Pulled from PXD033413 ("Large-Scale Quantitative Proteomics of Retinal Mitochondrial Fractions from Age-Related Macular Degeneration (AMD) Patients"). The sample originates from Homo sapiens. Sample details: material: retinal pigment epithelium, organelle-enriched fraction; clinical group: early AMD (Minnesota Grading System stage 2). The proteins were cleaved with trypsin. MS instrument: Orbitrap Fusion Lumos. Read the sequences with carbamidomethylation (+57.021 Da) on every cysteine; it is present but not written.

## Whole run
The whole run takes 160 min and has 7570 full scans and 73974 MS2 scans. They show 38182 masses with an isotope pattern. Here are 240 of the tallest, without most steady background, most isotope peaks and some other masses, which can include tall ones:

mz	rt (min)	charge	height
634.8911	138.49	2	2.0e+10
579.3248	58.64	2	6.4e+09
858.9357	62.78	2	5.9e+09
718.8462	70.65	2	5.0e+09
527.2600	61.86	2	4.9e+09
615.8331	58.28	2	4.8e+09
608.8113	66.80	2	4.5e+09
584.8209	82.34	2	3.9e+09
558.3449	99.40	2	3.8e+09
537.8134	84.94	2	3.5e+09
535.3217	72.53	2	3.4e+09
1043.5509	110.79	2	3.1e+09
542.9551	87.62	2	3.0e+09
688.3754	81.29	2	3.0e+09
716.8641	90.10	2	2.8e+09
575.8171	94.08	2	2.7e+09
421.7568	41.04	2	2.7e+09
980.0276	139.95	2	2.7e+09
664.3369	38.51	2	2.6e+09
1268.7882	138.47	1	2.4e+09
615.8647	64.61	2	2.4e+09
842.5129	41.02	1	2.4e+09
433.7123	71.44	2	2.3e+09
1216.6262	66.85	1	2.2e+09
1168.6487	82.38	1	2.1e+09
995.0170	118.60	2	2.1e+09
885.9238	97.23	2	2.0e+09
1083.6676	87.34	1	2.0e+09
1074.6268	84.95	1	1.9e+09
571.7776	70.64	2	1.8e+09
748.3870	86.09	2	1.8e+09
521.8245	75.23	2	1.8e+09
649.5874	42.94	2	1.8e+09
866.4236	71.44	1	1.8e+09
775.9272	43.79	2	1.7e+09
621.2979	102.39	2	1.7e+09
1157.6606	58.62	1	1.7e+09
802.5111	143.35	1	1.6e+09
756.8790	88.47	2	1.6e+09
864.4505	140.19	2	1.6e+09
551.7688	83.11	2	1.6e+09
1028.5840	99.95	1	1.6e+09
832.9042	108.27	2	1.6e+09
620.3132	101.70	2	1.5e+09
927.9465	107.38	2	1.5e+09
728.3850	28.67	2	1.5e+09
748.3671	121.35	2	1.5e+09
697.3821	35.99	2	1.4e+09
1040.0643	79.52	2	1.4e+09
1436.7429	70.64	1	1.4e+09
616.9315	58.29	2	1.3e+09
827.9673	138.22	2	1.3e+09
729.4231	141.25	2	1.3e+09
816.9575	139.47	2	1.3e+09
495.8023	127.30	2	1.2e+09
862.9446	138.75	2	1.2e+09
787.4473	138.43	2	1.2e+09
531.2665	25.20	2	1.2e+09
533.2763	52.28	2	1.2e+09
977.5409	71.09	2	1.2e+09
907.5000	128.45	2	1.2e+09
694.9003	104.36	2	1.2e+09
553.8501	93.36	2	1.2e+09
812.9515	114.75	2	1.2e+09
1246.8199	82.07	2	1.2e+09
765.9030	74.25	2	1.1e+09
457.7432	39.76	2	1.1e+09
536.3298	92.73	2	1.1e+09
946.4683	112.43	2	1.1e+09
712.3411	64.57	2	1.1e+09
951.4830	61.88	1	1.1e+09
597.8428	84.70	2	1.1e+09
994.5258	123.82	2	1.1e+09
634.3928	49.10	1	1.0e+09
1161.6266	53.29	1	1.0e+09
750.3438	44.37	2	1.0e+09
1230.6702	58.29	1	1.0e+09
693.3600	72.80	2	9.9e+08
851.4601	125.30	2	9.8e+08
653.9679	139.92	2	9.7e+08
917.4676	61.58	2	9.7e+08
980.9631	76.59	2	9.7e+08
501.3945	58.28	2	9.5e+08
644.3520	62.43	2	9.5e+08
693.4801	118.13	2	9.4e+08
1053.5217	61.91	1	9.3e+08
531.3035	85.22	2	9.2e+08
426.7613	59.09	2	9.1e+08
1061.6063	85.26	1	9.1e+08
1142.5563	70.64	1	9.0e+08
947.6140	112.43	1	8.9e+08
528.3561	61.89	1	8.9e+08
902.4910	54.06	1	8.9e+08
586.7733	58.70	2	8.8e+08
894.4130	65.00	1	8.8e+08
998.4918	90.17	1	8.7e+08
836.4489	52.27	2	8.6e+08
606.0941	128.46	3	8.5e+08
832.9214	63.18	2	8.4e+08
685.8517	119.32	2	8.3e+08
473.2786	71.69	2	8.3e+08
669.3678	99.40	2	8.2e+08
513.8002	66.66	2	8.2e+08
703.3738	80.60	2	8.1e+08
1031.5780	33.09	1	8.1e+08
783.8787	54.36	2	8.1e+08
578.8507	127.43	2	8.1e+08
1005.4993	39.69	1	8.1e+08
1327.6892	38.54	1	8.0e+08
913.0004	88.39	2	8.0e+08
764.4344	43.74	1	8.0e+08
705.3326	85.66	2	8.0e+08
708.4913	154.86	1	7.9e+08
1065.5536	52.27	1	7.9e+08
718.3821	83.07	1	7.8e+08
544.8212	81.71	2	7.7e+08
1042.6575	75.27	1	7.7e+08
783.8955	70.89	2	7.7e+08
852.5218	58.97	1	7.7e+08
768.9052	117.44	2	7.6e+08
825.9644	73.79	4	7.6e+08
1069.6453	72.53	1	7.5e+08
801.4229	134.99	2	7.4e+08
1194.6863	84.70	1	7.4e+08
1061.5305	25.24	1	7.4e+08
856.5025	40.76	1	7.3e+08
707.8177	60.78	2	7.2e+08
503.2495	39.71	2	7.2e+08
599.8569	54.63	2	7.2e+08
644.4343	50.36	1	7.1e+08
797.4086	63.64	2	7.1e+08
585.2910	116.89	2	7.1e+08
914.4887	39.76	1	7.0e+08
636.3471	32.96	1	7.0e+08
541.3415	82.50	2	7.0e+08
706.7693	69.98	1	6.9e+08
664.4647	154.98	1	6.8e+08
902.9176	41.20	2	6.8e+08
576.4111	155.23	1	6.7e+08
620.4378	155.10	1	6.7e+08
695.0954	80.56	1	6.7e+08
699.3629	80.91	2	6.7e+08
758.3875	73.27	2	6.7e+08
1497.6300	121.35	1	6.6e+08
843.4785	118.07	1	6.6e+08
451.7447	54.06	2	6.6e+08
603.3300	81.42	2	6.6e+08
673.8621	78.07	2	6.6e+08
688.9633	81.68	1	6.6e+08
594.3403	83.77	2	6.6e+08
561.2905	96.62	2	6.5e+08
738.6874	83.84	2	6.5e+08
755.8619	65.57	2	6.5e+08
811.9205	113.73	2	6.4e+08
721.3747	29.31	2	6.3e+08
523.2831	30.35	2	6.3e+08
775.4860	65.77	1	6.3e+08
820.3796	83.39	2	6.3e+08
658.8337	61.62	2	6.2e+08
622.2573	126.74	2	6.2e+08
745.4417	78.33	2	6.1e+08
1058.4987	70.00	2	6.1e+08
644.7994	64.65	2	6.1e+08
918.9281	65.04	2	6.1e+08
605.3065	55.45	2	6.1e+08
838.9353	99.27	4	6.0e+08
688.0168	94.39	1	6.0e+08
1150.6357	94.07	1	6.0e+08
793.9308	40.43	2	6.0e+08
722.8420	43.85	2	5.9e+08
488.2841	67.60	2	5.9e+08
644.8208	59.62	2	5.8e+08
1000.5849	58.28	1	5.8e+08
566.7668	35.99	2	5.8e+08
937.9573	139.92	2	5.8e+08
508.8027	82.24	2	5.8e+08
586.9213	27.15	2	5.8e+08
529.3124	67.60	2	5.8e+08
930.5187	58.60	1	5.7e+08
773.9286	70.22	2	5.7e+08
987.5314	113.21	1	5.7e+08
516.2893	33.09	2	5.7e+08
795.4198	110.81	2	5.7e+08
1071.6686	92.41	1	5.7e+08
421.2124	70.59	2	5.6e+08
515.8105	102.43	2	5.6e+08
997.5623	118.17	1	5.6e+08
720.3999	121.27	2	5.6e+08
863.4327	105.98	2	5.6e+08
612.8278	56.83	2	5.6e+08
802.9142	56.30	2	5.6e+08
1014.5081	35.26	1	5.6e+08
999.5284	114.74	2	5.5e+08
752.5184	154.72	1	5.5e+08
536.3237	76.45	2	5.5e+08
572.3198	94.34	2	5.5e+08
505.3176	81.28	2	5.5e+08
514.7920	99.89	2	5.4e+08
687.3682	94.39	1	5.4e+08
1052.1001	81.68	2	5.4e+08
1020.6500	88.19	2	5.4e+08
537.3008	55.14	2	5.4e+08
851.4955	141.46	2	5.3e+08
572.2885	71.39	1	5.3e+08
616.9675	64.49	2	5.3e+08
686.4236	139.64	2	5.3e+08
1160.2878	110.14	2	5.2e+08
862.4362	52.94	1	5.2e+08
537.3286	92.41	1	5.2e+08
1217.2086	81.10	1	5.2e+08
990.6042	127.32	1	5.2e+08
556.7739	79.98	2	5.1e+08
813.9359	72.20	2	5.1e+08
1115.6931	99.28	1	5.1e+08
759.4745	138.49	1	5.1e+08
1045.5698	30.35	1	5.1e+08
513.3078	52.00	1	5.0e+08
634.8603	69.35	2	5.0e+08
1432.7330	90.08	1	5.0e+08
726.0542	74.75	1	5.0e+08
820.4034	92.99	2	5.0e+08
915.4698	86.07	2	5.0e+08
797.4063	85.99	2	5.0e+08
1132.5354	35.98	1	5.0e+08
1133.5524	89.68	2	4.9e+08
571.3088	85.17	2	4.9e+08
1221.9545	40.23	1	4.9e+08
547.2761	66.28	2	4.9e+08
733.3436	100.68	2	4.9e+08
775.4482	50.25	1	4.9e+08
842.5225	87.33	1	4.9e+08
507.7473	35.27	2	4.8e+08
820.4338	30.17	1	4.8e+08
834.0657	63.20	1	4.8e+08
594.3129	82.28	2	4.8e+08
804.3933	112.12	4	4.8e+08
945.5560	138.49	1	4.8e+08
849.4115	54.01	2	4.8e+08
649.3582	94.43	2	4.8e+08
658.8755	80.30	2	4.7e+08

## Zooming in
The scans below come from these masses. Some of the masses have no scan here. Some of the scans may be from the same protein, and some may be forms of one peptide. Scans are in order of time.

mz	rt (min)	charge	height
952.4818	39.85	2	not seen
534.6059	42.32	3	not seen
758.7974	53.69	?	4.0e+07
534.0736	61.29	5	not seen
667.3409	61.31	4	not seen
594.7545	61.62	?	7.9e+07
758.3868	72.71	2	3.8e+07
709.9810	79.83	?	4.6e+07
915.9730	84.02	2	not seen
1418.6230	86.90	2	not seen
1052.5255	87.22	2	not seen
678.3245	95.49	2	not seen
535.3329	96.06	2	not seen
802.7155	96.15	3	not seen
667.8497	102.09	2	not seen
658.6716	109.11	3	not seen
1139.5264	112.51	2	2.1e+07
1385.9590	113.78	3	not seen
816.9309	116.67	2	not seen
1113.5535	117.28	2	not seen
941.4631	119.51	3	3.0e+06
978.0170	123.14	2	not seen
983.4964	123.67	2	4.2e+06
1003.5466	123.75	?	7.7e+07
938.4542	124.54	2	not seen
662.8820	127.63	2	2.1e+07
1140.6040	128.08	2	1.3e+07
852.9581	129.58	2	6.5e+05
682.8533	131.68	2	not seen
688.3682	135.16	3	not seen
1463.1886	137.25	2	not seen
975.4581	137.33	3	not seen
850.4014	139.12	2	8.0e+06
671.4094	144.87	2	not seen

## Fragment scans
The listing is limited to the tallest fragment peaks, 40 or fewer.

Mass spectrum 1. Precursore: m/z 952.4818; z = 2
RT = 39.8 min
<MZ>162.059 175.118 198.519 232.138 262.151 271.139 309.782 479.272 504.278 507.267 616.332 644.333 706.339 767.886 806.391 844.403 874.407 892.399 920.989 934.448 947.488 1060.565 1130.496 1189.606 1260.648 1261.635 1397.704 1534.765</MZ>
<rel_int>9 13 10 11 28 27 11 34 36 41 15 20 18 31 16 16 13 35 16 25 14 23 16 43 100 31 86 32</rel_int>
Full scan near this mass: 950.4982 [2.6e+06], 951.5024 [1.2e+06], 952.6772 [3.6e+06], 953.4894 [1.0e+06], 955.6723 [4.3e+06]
Rank 1: AAQVHHAELQISDIESR, probability 0.99
Source protein: Rab effector MyRIP (MYRIP, Q8NFW9)
Peak assignments: y1 = 175.12 | y2 = 262.15 | b3 = 271.14 | a5 = 479.27 | y4 = 504.28 | b5 = 507.27 | a6 = 616.33 | b6 = 644.33 | y6 = 706.34 | y13++ = 767.89 | b8 = 844.40 | y8 = 947.49 | y9 = 1060.57 | y10 = 1189.61 | y11 = 1260.65 | y12 = 1397.70 | y13 = 1534.77

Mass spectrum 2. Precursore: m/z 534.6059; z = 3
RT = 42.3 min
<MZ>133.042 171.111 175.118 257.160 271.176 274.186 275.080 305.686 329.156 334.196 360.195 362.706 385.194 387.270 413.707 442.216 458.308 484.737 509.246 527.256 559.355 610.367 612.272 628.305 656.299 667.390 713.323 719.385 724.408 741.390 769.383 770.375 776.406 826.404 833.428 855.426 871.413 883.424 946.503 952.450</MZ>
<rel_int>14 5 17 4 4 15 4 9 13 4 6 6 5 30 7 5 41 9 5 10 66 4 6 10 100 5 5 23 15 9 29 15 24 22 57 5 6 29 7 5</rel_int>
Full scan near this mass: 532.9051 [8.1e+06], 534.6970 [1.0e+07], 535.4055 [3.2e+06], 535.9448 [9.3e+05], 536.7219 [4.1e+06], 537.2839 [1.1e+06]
Rank 1: DGRPTELGGCTAIVR, probability 0.99
Source protein: VIP36-like protein (LMAN2L, Q9H0V9)
Peak assignments: imm(C(cam)) = 133.04 | internal LG = 171.11 | y1 = 175.12 | y2-NH3 = 257.16 | y5-H2O++ = 271.18 | y2 = 274.19 | internal GGC = 275.08 | b3 = 329.16 | y6++ = 360.20 | b7++ = 385.19 | y3 = 387.27 | b8++ = 413.71 | b9++ = 442.22 | y4 = 458.31 | b5-H2O = 509.25 | b5 = 527.26 | y5 = 559.36 | a6 = 628.31 | b6 = 656.30 | y6 = 719.39 | a7 = 741.39 | b7 = 769.38 | y7 = 776.41 | b8 = 826.40 | y8 = 833.43 | a9 = 855.43 | b9 = 883.42 | y9 = 946.50

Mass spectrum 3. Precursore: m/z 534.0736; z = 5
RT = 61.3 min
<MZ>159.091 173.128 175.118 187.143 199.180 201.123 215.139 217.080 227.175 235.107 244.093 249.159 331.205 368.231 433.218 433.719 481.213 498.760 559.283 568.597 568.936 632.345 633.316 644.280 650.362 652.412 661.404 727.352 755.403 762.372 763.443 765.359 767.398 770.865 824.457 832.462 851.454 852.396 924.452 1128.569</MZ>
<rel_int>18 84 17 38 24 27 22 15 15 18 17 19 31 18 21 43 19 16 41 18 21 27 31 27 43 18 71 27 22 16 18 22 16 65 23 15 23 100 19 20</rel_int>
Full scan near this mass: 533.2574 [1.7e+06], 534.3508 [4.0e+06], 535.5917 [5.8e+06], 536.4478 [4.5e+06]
Rank 1: LLHQTGLSLYSTSHGFYEEEVKK, probability 0.90
Source protein: Ethylmalonyl-CoA decarboxylase (ECHDC1, Q9NTX5)
Peak assignments: a2 = 199.18 | b2 = 227.18 | y14+++ = 568.60 | y14+++ M+1 = 568.94 | b6-H2O = 632.35 | y10++ = 633.32 | b6 = 650.36 | y12++ = 727.35 | b7 = 763.44 | y13++ = 770.87 | b8-H2O = 832.46 | y14++ = 852.40 | y7 = 924.45 | y9 = 1128.57

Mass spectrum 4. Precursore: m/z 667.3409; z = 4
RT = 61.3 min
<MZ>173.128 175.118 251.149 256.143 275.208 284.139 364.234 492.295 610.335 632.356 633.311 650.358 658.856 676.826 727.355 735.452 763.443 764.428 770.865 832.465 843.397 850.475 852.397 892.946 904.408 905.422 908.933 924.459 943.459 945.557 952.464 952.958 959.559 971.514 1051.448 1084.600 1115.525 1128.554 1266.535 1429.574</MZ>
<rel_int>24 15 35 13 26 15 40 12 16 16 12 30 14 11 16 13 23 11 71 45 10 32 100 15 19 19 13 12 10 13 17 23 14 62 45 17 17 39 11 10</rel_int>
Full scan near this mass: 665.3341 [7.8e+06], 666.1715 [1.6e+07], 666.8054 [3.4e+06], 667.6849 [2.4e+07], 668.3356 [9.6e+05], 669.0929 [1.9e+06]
The same neutral mass as scan 3, in a different charge state and at about the same time. Shared peaks include scan 3's b6, b7, y7, y9, y10++, y12++, y13++ and y14++.
Rank 1: LLHQTGLSLYSTSHGFYEEEVKK, probability 0.98
Source protein: Ethylmalonyl-CoA decarboxylase (ECHDC1, Q9NTX5)
Peak assignments: internal LH = 251.15 | y2 = 275.21 | b3 = 364.23 | b4 = 492.30 | y5 = 632.36 | y10++ = 633.31 | b6 = 650.36 | y11++ = 676.83 | y12++ = 727.36 | a7 = 735.45 | b7 = 763.44 | y13++ = 770.87 | b8-H2O = 832.47 | y14-H2O++ = 843.40 | b8 = 850.48 | y14++ = 852.40 | y15++ = 908.93 | y7 = 924.46 | y16-H2O++ = 943.46 | b9-H2O = 945.56 | y16++ = 952.46 | y16++ M+1 = 952.96 | y9 = 1128.55

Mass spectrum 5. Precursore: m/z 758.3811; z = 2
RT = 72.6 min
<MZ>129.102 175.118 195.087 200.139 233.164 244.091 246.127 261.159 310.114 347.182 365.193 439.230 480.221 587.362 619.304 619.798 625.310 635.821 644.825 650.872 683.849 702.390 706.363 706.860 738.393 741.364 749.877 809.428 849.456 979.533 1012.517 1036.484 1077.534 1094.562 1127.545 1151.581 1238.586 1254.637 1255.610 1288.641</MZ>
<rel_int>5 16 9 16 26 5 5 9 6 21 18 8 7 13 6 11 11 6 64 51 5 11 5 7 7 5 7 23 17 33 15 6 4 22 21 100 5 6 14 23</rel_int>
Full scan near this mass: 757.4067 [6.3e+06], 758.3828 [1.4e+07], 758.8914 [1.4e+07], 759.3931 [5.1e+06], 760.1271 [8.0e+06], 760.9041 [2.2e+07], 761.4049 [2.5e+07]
Rank 1: NLHGDGLAIWYT(fo)K, probability 0.85 / none of these, probability 0.15
Source protein: VIP36-like protein (LMAN2L, Q9H0V9)
Peak assignments: y1-H2O = 129.10 | a2 = 200.14 | b3-H2O = 347.18 | b3 = 365.19 | y3 = 439.23 | y4 = 625.31 | y11-H2O++ = 635.82 | y11++ = 644.83 | y5 = 738.39 | prec-NH3++ = 749.88 | y6 = 809.43 | y8 = 979.53 | y9-NH3 = 1077.53 | y9 = 1094.56 | y10 = 1151.58 | y11 = 1288.64

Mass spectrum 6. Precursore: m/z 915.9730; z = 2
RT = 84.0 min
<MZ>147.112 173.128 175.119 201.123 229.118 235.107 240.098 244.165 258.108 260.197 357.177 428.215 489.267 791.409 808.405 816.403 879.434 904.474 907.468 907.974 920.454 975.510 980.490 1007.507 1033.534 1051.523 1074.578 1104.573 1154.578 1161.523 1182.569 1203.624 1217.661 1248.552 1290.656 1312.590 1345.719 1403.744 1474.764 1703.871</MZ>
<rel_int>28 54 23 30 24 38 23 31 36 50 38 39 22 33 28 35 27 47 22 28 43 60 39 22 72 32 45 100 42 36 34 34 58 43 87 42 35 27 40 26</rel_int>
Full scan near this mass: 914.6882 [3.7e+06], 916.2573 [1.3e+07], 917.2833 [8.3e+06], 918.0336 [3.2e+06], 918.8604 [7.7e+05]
Rank 1: VEQALSEVASSLQSSAPK, probability 0.99
Source protein: Tetratricopeptide repeat protein 7B (TTC7B, Q86TV6)
Peak assignments: y1 = 147.11 | a2 = 201.12 | b2 = 229.12 | y2 = 244.17 | b3 = 357.18 | b4 = 428.22 | y5 = 489.27 | y9 = 904.47 | prec-NH3++ = 907.47 | prec-NH3++ M+1 = 907.97 | y10 = 975.51 | y11 = 1074.58 | y12 = 1203.62 | y13 = 1290.66 | y14 = 1403.74 | y15 = 1474.76
Probable second peptide in the scan: KTQEQLALEMAELTAR (2+), giving y1 = 175.12 | y7 = 791.41 | y8 = 920.45 | y9 = 1033.53 | y10 = 1104.57 | y11 = 1217.66 | y12 = 1345.72 | y15 = 1703.87

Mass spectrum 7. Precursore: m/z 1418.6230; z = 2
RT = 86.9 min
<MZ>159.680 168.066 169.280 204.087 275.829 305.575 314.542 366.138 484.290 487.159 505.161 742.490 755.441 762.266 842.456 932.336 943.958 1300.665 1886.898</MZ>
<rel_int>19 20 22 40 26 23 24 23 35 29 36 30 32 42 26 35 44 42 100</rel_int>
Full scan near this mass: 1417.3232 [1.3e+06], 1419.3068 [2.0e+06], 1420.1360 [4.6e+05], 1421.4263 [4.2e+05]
Rank 1: (ac)-MEDSQETSPSSNNSSEELSSALHLSK, probability 0.60 / none of these, probability 0.40
Source protein: N-terminal EF-hand calcium-binding protein 1 (NECAB1, Q8N987), if the peptide is right
Peak assignments: y4 = 484.29 | b4-H2O = 487.16 | b4 = 505.16 | y7 = 755.44 | b6 = 762.27 | b8-H2O = 932.34 | y18++ = 943.96 | y12 = 1300.67 | y18 = 1886.90

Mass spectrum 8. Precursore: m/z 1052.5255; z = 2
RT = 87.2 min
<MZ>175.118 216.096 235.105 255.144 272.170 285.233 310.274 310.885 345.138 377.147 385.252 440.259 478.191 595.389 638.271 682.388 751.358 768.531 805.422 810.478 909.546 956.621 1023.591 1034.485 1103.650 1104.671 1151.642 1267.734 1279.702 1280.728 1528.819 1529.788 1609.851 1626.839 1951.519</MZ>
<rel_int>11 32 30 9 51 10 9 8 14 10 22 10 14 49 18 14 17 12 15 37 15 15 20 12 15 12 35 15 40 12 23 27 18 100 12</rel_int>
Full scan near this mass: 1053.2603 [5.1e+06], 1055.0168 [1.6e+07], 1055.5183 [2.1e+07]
Rank 1: DFNTPSYQQNVNTPILPR, probability 0.99
Source protein: Neutral cholesterol ester hydrolase 1 (NCEH1, Q6PIU2)
Peak assignments: y1 = 175.12 | internal NT = 216.10 | a2 = 235.11 | y2-NH3 = 255.14 | y2 = 272.17 | b3 = 377.15 | y3 = 385.25 | b4 = 478.19 | y5 = 595.39 | y14-NH3++ = 805.42 | y7 = 810.48 | y8 = 909.55 | y9 = 1023.59 | y10 = 1151.64 | y11 = 1279.70 | y13 = 1529.79 | y14 = 1626.84

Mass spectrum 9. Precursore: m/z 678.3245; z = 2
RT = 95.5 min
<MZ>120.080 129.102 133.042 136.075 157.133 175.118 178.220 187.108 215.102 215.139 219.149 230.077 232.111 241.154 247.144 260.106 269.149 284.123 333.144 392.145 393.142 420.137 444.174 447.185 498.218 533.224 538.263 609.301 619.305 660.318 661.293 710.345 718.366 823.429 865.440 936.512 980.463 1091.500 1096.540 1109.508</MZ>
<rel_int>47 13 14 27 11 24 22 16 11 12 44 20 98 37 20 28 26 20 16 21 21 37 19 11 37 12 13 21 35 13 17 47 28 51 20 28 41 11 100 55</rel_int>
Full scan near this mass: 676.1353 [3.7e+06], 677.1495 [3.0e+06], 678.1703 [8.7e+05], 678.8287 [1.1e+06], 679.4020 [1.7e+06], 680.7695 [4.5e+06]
Rank 1: CVCLLTAFSER, probability 0.99
Source protein: Spermatogenesis-associated protein 20 (SPATA20, Q8TB22)
Peak assignments: imm(F) = 120.08 | a1 = 133.04 | y1 = 175.12 | internal LT = 215.14 | a2 = 232.11 | b2 = 260.11 | a3 = 392.15 | b3 = 420.14 | b4 = 533.22 | y4 = 538.26 | y5 = 609.30 | y6 = 710.35 | y7 = 823.43 | y8 = 936.51 | y9 = 1096.54

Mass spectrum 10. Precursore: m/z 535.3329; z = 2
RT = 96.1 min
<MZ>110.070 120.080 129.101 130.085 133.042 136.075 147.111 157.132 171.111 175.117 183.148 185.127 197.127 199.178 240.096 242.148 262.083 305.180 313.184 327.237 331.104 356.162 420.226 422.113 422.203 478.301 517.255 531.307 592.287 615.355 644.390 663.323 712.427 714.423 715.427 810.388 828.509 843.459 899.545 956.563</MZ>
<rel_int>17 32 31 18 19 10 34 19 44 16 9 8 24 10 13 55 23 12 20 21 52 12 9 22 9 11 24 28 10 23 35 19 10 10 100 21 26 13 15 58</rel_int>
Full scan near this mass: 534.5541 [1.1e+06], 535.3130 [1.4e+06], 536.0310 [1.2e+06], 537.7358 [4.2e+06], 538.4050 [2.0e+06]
Rank 1: IGAIAIGDLVK, probability 0.99
Source protein: T-complex protein 1 subunit beta (CCT2, P78371)
Peak assignments: y1-H2O = 129.10 | y1-NH3 = 130.09 | y1 = 147.11 | internal AI-CO = 157.13 | b2 = 171.11 | internal AI = 185.13 | b3 = 242.15 | internal GAIA = 313.18 | y5 = 531.31 | y6 = 644.39 | y7 = 715.43 | y8 = 828.51 | y9 = 899.55 | y10 = 956.56

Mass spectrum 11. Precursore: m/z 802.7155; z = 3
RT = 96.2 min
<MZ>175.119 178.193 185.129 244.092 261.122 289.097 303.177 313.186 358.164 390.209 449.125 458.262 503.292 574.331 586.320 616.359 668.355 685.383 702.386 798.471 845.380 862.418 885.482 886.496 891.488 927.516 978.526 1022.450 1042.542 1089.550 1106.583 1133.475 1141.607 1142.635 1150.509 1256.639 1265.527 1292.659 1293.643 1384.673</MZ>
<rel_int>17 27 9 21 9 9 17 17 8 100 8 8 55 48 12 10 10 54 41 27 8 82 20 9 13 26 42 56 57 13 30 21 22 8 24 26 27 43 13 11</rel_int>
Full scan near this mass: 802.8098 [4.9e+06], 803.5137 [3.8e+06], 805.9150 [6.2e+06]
Rank 1: KTLDQVLEDVDQCCQALSQR, probability 0.99
Source protein: Metaxin-2 (MTX2, O75431)
Peak assignments: y1 = 175.12 | internal DQ = 244.09 | internal QC = 289.10 | y2 = 303.18 | internal LED = 358.16 | y3 = 390.21 | internal QCC = 449.13 | b4 = 458.26 | y4 = 503.29 | y5 = 574.33 | b5 = 586.32 | b6-NH3 = 668.36 | b6 = 685.38 | y6 = 702.39 | b7 = 798.47 | y7 = 862.42 | b8 = 927.52 | y8 = 1022.45 | b9 = 1042.54 | y9-NH3 = 1133.48 | b10 = 1141.61 | y9 = 1150.51 | b11 = 1256.64 | y10 = 1265.53
Probable second peptide in the scan: IAQWQSFQLEGGLK (2+), giving b2 = 185.13 | b3 = 313.19 | y8 = 891.49 | y9 = 978.53 | y10 = 1106.58 | y11 = 1292.66

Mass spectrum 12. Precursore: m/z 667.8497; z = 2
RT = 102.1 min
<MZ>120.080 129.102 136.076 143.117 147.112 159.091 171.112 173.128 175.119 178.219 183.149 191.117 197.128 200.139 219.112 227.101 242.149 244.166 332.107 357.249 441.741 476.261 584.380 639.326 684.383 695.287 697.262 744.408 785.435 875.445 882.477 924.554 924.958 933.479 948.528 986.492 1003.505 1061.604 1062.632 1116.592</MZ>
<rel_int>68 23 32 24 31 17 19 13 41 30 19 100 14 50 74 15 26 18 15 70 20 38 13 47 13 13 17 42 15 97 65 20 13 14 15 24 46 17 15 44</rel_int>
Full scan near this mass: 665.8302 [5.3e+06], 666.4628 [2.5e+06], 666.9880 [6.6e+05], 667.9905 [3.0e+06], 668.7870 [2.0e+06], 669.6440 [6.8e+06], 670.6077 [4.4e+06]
Rank 1: AFLQMCNLPIK, probability 0.99
Source protein: Metaxin-2 (MTX2, O75431)
Peak assignments: imm(F) = 120.08 | y1-H2O = 129.10 | y1 = 147.11 | a2 = 191.12 | b2 = 219.11 | internal LQ = 242.15 | y3 = 357.25 | y5 = 584.38 | y6 = 744.41 | y7 = 875.45 | y8-NH3 = 986.49 | y8 = 1003.51 | y9 = 1116.59

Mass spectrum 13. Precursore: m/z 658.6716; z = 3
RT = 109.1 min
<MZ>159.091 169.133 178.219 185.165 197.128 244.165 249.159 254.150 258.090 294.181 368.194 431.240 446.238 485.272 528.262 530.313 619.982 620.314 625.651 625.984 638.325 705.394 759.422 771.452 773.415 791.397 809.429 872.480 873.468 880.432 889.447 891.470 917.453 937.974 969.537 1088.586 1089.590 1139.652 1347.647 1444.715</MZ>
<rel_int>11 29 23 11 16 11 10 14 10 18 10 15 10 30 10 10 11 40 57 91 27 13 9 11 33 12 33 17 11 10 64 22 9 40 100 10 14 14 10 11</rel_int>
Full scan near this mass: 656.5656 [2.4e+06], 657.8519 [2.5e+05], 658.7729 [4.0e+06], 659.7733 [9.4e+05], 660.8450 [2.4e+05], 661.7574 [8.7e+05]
Rank 1: VPCFLRDWELQVHFK, probability 0.99
Source protein: VIP36-like protein (LMAN2L, Q9H0V9)
Peak assignments: imm(W) = 159.09 | a2 = 169.13 | b2 = 197.13 | y2 = 294.18 | y3 = 431.24 | y4 = 530.31 | y14+++ = 625.65 | y14+++ M+1 = 625.98 | y6 = 771.45 | b6 = 773.42 | y12++ = 809.43 | y13-H2O++ = 880.43 | y13++ = 889.45 | y14++ = 937.97 | b11 = 1444.72

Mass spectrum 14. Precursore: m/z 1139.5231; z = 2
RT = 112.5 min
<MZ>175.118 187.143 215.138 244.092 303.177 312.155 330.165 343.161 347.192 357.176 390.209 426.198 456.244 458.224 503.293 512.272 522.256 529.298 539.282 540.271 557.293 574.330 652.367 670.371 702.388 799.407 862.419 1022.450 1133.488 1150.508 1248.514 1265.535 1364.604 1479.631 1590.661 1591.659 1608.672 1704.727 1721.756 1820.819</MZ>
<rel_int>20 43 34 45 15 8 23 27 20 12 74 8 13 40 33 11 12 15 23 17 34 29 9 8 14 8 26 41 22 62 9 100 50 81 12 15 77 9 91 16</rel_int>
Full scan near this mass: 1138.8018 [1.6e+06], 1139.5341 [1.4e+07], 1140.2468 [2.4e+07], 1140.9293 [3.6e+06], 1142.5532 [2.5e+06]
Against scan 11, the neutral mass is about 128.09 Da lighter. Shared peaks include scan 11's y3, y4, y5, y6, y7, y8, y9 and y10. Moved by the same mass: scan 11's b4 to 330.17 (b3 here), b5 to 458.22 (b4 here), b6 to 557.29 (b5 here), b7 to 670.37 (b6 here).
Rank 1: TLDQVLEDVDQCCQALSQR, probability 0.99
Source protein: Metaxin-2 (MTX2, O75431)
Peak assignments: y1 = 175.12 | a2 = 187.14 | b2 = 215.14 | internal DQ = 244.09 | y2 = 303.18 | b3-H2O = 312.16 | b3 = 330.17 | internal DQV = 343.16 | internal LDQ = 357.18 | y3 = 390.21 | internal LDQV = 456.24 | b4 = 458.22 | y4 = 503.29 | a5 = 529.30 | b5-H2O = 539.28 | b5-NH3 = 540.27 | b5 = 557.29 | y5 = 574.33 | b6-H2O = 652.37 | b6 = 670.37 | y6 = 702.39 | y7 = 862.42 | y8 = 1022.45 | y9-NH3 = 1133.49 | y9 = 1150.51 | y10-NH3 = 1248.51 | y10 = 1265.54 | y11 = 1364.60 | y12 = 1479.63 | y13-H2O = 1590.66 | y13-NH3 = 1591.66 | y13 = 1608.67 | b14 = 1704.73 | y14 = 1721.76 | y15 = 1820.82

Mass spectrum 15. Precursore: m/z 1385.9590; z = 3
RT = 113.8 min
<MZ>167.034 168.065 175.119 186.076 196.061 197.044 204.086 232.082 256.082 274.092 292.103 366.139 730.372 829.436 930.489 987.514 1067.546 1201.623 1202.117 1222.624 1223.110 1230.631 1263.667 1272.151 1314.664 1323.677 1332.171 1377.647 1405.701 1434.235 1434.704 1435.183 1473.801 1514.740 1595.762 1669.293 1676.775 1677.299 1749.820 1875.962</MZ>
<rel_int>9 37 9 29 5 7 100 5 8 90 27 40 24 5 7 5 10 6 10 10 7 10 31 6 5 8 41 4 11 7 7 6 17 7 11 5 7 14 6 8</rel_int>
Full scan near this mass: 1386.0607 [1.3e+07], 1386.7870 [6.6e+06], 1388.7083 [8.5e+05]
Rank 1: FNPNISWQPIPVHTVPITEDR, glycosylated (about 1696 Da of glycan, composition uncertain), probability 0.90
Source protein: Lysosomal acid phosphatase (ACP2, P11117)
Peak assignments: HexNAc-2H2O oxonium = 168.07 | y1 = 175.12 | HexNAc-H2O oxonium = 186.08 | HexNAc oxonium = 204.09 | HexHexNAc oxonium = 366.14 | y6 = 730.37 | y7 = 829.44 | y8 = 930.49 | y9 = 1067.55 | Y0++ = 1230.63 | y11 = 1263.67 | Y1++ = 1332.17 | y13 = 1473.80 | Y3++ = 1514.74 | Y4++ = 1595.76 | Y5++ = 1676.78

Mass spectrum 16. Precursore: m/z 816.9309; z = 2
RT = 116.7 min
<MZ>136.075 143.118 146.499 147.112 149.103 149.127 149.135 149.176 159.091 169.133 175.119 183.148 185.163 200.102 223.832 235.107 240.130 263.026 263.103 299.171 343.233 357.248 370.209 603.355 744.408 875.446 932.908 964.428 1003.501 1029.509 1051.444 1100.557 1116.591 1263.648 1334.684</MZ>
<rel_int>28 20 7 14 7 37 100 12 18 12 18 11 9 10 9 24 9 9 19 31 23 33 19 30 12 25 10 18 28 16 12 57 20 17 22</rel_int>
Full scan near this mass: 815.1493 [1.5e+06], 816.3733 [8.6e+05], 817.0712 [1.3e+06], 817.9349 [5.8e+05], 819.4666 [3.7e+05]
Compared with scan 12, this peptide measures about 298.16 Da heavier. Shared peaks include that scan's y1, y3, y6, y7, y8 and y9.
Rank 1: AVQAFLQMCNLPIK, probability 0.99
Source protein: Metaxin-2 (MTX2, O75431)
Peak assignments: a2 = 143.12 | y1 = 147.11 | b3 = 299.17 | y3 = 357.25 | b4 = 370.21 | y6 = 744.41 | y7 = 875.45 | y8 = 1003.50 | y9 = 1116.59 | y10 = 1263.65 | y11 = 1334.68

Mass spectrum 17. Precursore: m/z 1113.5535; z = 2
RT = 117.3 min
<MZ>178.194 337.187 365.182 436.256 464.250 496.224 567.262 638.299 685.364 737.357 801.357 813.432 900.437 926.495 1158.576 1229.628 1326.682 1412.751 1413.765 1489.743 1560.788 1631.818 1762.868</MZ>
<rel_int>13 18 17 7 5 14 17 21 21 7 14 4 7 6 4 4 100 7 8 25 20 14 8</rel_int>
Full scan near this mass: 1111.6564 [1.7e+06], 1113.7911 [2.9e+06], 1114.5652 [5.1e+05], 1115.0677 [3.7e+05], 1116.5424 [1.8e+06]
Rank 1: VPD(-h2o)GIMAAYPATMLQPAASPSR, probability 0.35 / none of these, probability 0.65
Source protein: Hormone-sensitive lipase (LIPE, Q05469), if the peptide is right
Peak assignments: internal PD(-h2o)GI = 365.18 | a5 = 436.26 | b5 = 464.25 | internal PD(-h2o)GIM = 496.22 | internal PD(-h2o)GIMA = 567.26 | y7 = 685.36 | b8 = 737.36 | y8 = 813.43 | b9 = 900.44 | y9 = 926.50 | y11 = 1158.58 | y12 = 1229.63 | y13 = 1326.68 | y14 = 1489.74 | y15 = 1560.79 | y16 = 1631.82 | y17 = 1762.87

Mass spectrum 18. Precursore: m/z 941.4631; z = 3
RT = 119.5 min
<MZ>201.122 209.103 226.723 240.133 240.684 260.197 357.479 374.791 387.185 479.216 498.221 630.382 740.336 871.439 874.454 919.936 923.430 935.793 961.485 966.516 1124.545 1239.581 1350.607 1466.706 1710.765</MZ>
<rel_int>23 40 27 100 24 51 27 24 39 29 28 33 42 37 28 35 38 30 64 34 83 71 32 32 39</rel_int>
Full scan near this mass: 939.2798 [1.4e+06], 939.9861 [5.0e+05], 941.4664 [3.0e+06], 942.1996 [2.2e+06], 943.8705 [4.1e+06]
Rank 1: EKEELELLKEDVQDYSEDLQEIK, probability 0.99
Source protein: Mitochondrial proton/calcium exchanger protein (LETM1, O95202)
Peak assignments: b2-H2O = 240.13 | y2 = 260.20 | b3 = 387.19 | b4-H2O = 498.22 | y5 = 630.38 | b7 = 871.44 | y7 = 874.45 | y15++ = 919.94 | prec-NH3+++ = 935.79 | y8 = 961.49 | b8-H2O = 966.52 | y9 = 1124.55 | y10 = 1239.58 | y11-NH3 = 1350.61 | y12 = 1466.71 | y14 = 1710.77

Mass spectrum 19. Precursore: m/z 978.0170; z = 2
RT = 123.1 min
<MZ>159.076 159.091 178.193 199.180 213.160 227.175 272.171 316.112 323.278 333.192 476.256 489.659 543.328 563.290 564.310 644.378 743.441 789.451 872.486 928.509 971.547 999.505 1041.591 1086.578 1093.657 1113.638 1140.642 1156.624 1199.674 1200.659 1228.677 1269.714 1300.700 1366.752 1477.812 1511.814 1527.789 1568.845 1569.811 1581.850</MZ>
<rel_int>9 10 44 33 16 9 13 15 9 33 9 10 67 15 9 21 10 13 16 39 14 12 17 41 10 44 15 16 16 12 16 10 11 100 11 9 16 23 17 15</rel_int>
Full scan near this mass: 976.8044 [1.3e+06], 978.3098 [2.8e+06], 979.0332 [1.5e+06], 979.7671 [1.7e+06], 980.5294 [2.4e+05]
Rank 1: LICGPNTIDVEVTPIWK, probability 0.99
Source protein: Probable cation-transporting ATPase 13A4 (ATP13A4, Q4VNC1)
Peak assignments: imm(W) = 159.09 | a2 = 199.18 | b2 = 227.18 | y2 = 333.19 | y4 = 543.33 | y5 = 644.38 | y6 = 743.44 | y7 = 872.49 | y8 = 971.55 | y9 = 1086.58 | y10 = 1199.67 | y11 = 1300.70 | y13 = 1511.81 | y14 = 1568.85
Probable second peptide in the scan: GEELGGGQDPVQLLSGFPR (2+), giving y2 = 272.17 | b3 = 316.11 | y5 = 563.29 | y10 = 1113.64 | y15 = 1527.79

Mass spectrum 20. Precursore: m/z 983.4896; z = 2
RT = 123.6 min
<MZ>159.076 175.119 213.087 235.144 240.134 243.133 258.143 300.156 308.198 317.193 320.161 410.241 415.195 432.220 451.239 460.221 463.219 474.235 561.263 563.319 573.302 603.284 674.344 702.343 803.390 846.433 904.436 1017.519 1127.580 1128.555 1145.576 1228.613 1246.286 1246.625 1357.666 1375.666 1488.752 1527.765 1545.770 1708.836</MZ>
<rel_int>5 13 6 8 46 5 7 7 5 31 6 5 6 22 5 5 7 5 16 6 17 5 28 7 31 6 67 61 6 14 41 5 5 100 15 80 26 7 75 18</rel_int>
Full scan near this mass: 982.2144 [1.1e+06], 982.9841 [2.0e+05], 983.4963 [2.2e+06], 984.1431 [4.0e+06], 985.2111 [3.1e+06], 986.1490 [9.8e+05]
Rank 1: GTVYGLETQLTELEDAAR, probability 0.99
Source protein: Rab effector MyRIP (MYRIP, Q8NFW9)
Peak assignments: b2 = 159.08 | y1 = 175.12 | b3-H2O = 240.13 | internal LE = 243.13 | b3 = 258.14 | internal GLE = 300.16 | y3 = 317.19 | internal VYG = 320.16 | y4-NH3 = 415.20 | y4 = 432.22 | b5-H2O = 460.22 | internal YGLE = 463.22 | y5 = 561.26 | y6 = 674.34 | b7-H2O = 702.34 | y7 = 803.39 | y8 = 904.44 | y9 = 1017.52 | y10-NH3 = 1128.56 | y10 = 1145.58 | y11-H2O = 1228.61 | y11 = 1246.63 | y12-H2O = 1357.67 | y12 = 1375.67 | y13 = 1488.75 | y14-H2O = 1527.77 | y14 = 1545.77 | y15 = 1708.84

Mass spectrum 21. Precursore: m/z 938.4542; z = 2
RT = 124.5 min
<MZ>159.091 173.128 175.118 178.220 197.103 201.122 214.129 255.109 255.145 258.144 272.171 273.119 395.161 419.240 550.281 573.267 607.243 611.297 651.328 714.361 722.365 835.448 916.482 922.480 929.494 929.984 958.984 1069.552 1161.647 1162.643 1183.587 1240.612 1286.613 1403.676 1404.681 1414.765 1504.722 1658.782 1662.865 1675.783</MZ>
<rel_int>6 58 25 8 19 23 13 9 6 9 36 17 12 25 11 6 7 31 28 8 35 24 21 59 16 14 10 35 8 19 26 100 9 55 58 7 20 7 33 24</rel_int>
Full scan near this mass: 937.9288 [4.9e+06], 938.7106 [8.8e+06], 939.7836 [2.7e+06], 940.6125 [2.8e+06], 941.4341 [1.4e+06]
Rank 1: TVGNTYGNFSLATMFPR, probability 0.99
Source protein: UBX domain-containing protein 4 (UBXN4, Q92575)
Peak assignments: a2 = 173.13 | y1 = 175.12 | b2 = 201.12 | internal GNT-H2O = 255.11 | y2-NH3 = 255.15 | b3 = 258.14 | y2 = 272.17 | internal GNT = 273.12 | y3 = 419.24 | y4 = 550.28 | y5 = 651.33 | y6 = 722.37 | y7 = 835.45 | y8 = 922.48 | y9 = 1069.55 | y10 = 1183.59 | y11 = 1240.61 | y12 = 1403.68 | y12 M+1 = 1404.68 | y13 = 1504.72 | y15 = 1675.78

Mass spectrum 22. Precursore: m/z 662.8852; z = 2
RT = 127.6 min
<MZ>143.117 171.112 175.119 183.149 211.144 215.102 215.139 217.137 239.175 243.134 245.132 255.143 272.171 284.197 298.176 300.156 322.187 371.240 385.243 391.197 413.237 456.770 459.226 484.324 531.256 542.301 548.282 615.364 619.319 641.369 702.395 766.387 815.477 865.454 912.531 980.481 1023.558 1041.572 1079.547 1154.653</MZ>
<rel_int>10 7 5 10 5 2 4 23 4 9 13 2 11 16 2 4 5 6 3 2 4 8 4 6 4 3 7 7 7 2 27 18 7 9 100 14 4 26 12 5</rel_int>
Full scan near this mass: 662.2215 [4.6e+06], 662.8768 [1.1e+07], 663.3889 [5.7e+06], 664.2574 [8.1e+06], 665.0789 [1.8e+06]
Rank 1: GLIEPISMIVPR, probability 0.99
Source protein: Coronin-2B (CORO2B, Q9UQ03)
Peak assignments: a2 = 143.12 | b2 = 171.11 | y1 = 175.12 | internal PI-CO = 183.15 | internal PI = 211.14 | internal IE-CO = 215.14 | internal IE = 243.13 | y2-NH3 = 255.14 | y2 = 272.17 | b3 = 284.20 | internal PIS = 298.18 | y3 = 371.24 | a4 = 385.24 | b4 = 413.24 | y8++ = 456.77 | y4 = 484.32 | internal PISMI = 542.30 | y5 = 615.36 | internal PISMIV = 641.37 | y6 = 702.40 | y7 = 815.48 | y8 = 912.53 | y9-H2O = 1023.56 | y9 = 1041.57 | y10 = 1154.65
Probable second peptide in the scan: MLVDVFAPEFR (2+), giving b2 = 245.13 | y2 = 322.19 | b4 = 459.23 | y4 = 548.28 | y5 = 619.32 | y6 = 766.39 | y7 = 865.45 | y8 = 980.48 | y9 = 1079.55

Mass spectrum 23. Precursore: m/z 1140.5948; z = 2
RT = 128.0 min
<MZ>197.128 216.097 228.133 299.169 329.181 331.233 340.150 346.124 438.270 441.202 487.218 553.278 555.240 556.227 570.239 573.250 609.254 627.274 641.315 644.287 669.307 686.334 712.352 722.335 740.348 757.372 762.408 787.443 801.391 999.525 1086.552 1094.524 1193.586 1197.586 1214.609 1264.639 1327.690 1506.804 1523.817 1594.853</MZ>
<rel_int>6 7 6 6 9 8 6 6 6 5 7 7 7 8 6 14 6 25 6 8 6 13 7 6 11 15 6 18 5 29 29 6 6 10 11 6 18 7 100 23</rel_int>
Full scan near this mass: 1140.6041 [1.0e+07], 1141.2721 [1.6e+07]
Rank 1: LDETNLAPVLQSPDGNWVALK, probability 0.90
Source protein: Rab effector MyRIP (MYRIP, Q8NFW9)
Peak assignments: internal PV = 197.13 | internal TN = 216.10 | internal NL = 228.13 | internal NLA = 299.17 | internal TNL = 329.18 | y3 = 331.23 | b3-H2O = 340.15 | internal DET = 346.12 | internal PVLQ = 438.27 | b5-H2O = 555.24 | b5-NH3 = 556.23 | b5 = 573.25 | b6-NH3 = 669.31 | b6 = 686.33 | b7-NH3 = 740.35 | b7 = 757.37 | y14++ = 762.41 | y7 = 787.44 | y9 = 999.53 | y10 = 1086.55 | y11-NH3 = 1197.59 | y11 = 1214.61 | b12-NH3 = 1264.64 | y12 = 1327.69 | y14-NH3 = 1506.80 | y14 = 1523.82 | y15 = 1594.85

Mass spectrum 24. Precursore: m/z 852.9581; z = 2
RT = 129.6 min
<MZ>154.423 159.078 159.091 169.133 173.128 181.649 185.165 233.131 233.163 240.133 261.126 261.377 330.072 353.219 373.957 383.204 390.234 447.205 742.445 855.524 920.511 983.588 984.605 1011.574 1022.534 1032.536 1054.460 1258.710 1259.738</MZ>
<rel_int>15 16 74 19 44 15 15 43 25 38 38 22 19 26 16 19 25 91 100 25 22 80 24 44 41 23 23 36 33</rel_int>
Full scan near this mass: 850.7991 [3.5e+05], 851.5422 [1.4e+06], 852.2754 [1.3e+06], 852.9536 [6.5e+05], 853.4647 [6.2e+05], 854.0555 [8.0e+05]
Rank 1: M(ox)LWFQGAIPAAIATAK, probability 0.90
Source protein: UBX domain-containing protein 4 (UBXN4, Q92575)
Peak assignments: imm(W) = 159.09 | a2 = 233.13 | internal PAA = 240.13 | b2 = 261.13 | internal AIPA = 353.22 | b3-CH4SO = 383.20 | y4 = 390.23 | b3 = 447.21 | y8 = 742.45 | y9 = 855.52 | y11 = 983.59 | y13 = 1258.71

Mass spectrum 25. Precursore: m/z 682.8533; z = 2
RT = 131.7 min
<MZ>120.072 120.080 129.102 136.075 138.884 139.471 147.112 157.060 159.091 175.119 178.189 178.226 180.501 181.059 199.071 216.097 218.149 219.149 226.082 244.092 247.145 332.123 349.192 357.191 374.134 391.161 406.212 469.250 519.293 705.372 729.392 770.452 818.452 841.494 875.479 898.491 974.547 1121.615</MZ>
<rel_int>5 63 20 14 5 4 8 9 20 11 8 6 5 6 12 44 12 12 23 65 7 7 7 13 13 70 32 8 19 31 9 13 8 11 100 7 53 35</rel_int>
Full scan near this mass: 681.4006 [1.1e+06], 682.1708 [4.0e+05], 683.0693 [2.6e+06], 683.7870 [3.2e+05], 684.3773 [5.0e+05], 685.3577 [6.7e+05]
Rank 1: NEFVGLWLGMAK, probability 0.99
Source protein: Long-chain fatty acid transport protein 4 (SLC27A4, Q6P1M0)
Peak assignments: imm(F) = 120.08 | y1-H2O = 129.10 | y1 = 147.11 | imm(W) = 159.09 | a2 = 216.10 | y2 = 218.15 | internal FV-CO = 219.15 | b2-H2O = 226.08 | b2 = 244.09 | internal FV = 247.15 | y3 = 349.19 | internal GLW = 357.19 | b3-NH3 = 374.13 | b3 = 391.16 | y4 = 406.21 | y5 = 519.29 | y6 = 705.37 | y7 = 818.45 | y8 = 875.48 | y9 = 974.55 | y10 = 1121.62

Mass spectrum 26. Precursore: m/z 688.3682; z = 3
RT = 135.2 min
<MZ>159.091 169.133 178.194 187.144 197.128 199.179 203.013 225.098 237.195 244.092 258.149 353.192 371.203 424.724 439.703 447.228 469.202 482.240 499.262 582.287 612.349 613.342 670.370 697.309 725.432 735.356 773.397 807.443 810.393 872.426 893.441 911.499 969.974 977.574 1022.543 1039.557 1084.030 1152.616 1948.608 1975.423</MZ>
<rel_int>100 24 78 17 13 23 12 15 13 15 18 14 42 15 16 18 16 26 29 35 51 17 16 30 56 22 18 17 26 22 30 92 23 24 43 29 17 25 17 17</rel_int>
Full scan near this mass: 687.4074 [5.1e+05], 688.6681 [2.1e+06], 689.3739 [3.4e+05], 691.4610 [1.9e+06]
Rank 1: EKDNID(-h2o)ITLQWLIQHSK, probability 0.55 / EKD(-h2o)NIDITLQWLIQHSK, probability 0.20 / EKDNIDIT(-h2o)LQWLIQHSK, probability 0.10 / none of these, probability 0.15
Source protein: ADP-ribosylation factor-like protein 8A (ARL8A, Q96BM9) (or a close relative)
Peak assignments (top candidate): imm(W) = 159.09 | internal HS = 225.10 | b2 = 258.15 | y3-H2O = 353.19 | y3 = 371.20 | b8-H2O++ = 447.23 | b4-H2O = 469.20 | y4-NH3 = 482.24 | y4 = 499.26 | b5-H2O = 582.29 | y5 = 612.35 | b6 = 697.31 | y6 = 725.43 | b7 = 810.39 | b8-H2O = 893.44 | y7 = 911.50 | y8-NH3 = 1022.54 | y8 = 1039.56

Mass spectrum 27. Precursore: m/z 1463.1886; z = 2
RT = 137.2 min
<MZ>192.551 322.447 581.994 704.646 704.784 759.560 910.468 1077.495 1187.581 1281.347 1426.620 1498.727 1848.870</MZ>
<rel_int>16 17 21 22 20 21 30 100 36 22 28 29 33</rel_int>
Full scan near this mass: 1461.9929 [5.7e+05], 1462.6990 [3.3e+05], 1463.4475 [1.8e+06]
Rank 1: SPYLLQHAYNPVDWYPWGQEAFDK via the M+1 peak, probability 0.60 / none of these, probability 0.40
Source protein: Spermatogenesis-associated protein 20 (SPATA20, Q8TB22), if the peptide is right
Peak assignments: b8 = 910.47 | y9 = 1077.50 | b10 = 1187.58 | y11 = 1426.62 | b13 = 1498.73

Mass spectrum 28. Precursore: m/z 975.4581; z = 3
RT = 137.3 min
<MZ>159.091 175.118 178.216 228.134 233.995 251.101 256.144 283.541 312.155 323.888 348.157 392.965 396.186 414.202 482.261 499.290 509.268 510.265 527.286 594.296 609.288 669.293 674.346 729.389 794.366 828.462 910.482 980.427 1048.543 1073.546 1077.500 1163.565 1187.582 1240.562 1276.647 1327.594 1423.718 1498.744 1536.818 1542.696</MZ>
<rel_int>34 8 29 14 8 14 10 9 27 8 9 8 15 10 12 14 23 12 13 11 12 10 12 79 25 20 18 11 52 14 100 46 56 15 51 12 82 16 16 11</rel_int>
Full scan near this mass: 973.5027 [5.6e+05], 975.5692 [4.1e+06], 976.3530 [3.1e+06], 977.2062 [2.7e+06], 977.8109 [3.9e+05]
Rank 1: SPYLLQHAYNPVDWYPWGQEAFDK, probability 0.90
Source protein: Spermatogenesis-associated protein 20 (SPATA20, Q8TB22)
Peak assignments: imm(W) = 159.09 | internal PVD = 312.16 | b3 = 348.16 | b10++ = 594.30 | y5 = 609.29 | y7 = 794.37 | b8 = 910.48 | b9 = 1073.55 | y9 = 1077.50 | b10 = 1187.58 | y10 = 1240.56 | b13 = 1498.74

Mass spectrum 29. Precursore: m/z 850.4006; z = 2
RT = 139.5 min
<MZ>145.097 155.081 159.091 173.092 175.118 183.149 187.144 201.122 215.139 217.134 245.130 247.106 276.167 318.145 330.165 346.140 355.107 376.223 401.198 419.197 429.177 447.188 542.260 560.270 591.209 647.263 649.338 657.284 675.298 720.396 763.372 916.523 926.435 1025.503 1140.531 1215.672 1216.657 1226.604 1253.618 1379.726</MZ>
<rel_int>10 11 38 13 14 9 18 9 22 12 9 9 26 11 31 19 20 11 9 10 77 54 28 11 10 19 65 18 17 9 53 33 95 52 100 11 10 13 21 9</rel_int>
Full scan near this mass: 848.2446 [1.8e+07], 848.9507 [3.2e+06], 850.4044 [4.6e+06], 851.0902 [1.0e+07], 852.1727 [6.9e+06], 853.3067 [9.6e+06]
Rank 1: (pyro)-QYATLDVYNPFETR, probability 0.99
Source protein: Secretory carrier-associated membrane protein 3 (SCAMP3, O14828)
Peak assignments: internal AT-CO = 145.10 | internal AT-H2O = 155.08 | internal AT = 173.09 | y1 = 175.12 | internal TL-CO = 187.14 | internal TL = 215.14 | internal PF-CO = 217.13 | internal PF = 245.13 | a2 = 247.11 | y2 = 276.17 | a3 = 318.15 | internal TLD = 330.17 | b3 = 346.14 | b4-H2O = 429.18 | b4 = 447.19 | b5-H2O = 542.26 | b5 = 560.27 | b6-H2O = 657.28 | b6 = 675.30 | y6 = 763.37 | y7 = 926.44 | y8 = 1025.50 | y9 = 1140.53 | y10 = 1253.62

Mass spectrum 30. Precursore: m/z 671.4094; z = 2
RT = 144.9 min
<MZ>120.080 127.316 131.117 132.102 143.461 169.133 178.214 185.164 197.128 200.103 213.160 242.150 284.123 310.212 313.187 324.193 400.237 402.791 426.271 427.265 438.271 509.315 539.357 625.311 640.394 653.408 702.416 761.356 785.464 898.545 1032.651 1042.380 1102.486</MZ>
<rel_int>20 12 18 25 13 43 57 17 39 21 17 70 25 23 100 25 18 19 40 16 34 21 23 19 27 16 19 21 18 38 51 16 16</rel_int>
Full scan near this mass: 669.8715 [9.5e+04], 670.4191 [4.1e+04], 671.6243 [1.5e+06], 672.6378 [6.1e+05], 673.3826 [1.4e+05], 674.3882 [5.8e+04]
Rank 1: LQALIYPVLQAL, probability 0.99
Source protein: Neutral cholesterol ester hydrolase 1 (NCEH1, Q6PIU2)
Peak assignments: y1 = 132.10 | b2 = 242.15 | internal PVL = 310.21 | b3 = 313.19 | b4 = 426.27 | internal PVLQ = 438.27 | b5 = 539.36 | y6 = 640.39 | b6 = 702.42 | b8 = 898.55

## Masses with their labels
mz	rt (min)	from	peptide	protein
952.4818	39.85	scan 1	AAQVHHAELQISDIESR	MYRIP
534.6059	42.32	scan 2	DGRPTELGGCTAIVR	LMAN2L
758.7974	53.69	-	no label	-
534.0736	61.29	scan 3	LLHQTGLSLYSTSHGFYEEEVKK	ECHDC1
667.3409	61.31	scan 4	LLHQTGLSLYSTSHGFYEEEVKK	ECHDC1
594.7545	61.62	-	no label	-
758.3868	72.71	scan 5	NLHGDGLAIWYT(fo)K	LMAN2L
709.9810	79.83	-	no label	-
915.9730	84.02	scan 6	VEQALSEVASSLQSSAPK	TTC7B
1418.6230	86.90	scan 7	(ac)-MEDSQETSPSSNNSSEELSSALHLSK (uncertain)	NECAB1, if the peptide is right
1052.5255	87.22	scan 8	DFNTPSYQQNVNTPILPR	NCEH1
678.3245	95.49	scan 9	CVCLLTAFSER	SPATA20
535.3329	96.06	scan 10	IGAIAIGDLVK	CCT2
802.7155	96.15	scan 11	KTLDQVLEDVDQCCQALSQR	MTX2
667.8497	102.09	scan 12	AFLQMCNLPIK	MTX2
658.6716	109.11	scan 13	VPCFLRDWELQVHFK	LMAN2L
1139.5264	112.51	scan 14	TLDQVLEDVDQCCQALSQR	MTX2
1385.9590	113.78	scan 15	FNPNISWQPIPVHTVPITEDR, glycosylated (about 1696 Da of glycan, composition uncertain)	ACP2
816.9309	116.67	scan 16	AVQAFLQMCNLPIK	MTX2
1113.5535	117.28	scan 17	VPD(-h2o)GIMAAYPATMLQPAASPSR (only a guess)	LIPE, if the peptide is right
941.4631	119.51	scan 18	EKEELELLKEDVQDYSEDLQEIK	LETM1
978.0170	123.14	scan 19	LICGPNTIDVEVTPIWK	ATP13A4
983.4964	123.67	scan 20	GTVYGLETQLTELEDAAR	MYRIP
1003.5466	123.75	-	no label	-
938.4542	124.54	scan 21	TVGNTYGNFSLATMFPR	UBXN4
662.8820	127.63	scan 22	GLIEPISMIVPR	CORO2B
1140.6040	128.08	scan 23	LDETNLAPVLQSPDGNWVALK	MYRIP
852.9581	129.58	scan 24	M(ox)LWFQGAIPAAIATAK	UBXN4
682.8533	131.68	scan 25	NEFVGLWLGMAK	SLC27A4
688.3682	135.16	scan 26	EKDNID(-h2o)ITLQWLIQHSK (site uncertain)	ARL8A (or a close relative)
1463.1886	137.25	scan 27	SPYLLQHAYNPVDWYPWGQEAFDK via the M+1 peak (uncertain)	SPATA20, if the peptide is right
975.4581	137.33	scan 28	SPYLLQHAYNPVDWYPWGQEAFDK	SPATA20
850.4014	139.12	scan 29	(pyro)-QYATLDVYNPFETR	SCAMP3
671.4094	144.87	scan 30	LQALIYPVLQAL	NCEH1

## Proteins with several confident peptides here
- Scans 1, 20 and 23: 3 peptides of Rab effector MyRIP (MYRIP, Q8NFW9). These scans cover residues 339-359, 706-723 and 745-761 of its 859 residues.
- Scans 2, 5 and 13: 3 peptides of VIP36-like protein (LMAN2L, Q9H0V9). These scans cover residues 102-116, 124-136 and 191-205 of its 348 residues.
- Scans 8 and 30: 2 peptides of Neutral cholesterol ester hydrolase 1 (NCEH1, Q6PIU2). These scans cover residues 216-245 of its 408 residues.
- Scans 9 and 28: 2 peptides of Spermatogenesis-associated protein 20 (SPATA20, Q8TB22). These scans cover residues 70-93 and 669-679 of its 786 residues. Scan 27 may belong here too.
- Scans 11, 12, 14 and 16: 4 peptides of Metaxin-2 (MTX2, O75431). These scans cover residues 43-56 and 177-196 of its 263 residues.
- Scans 21 and 24: 2 peptides of UBX domain-containing protein 4 (UBXN4, Q92575). These scans cover residues 1-16 and 352-368 of its 508 residues.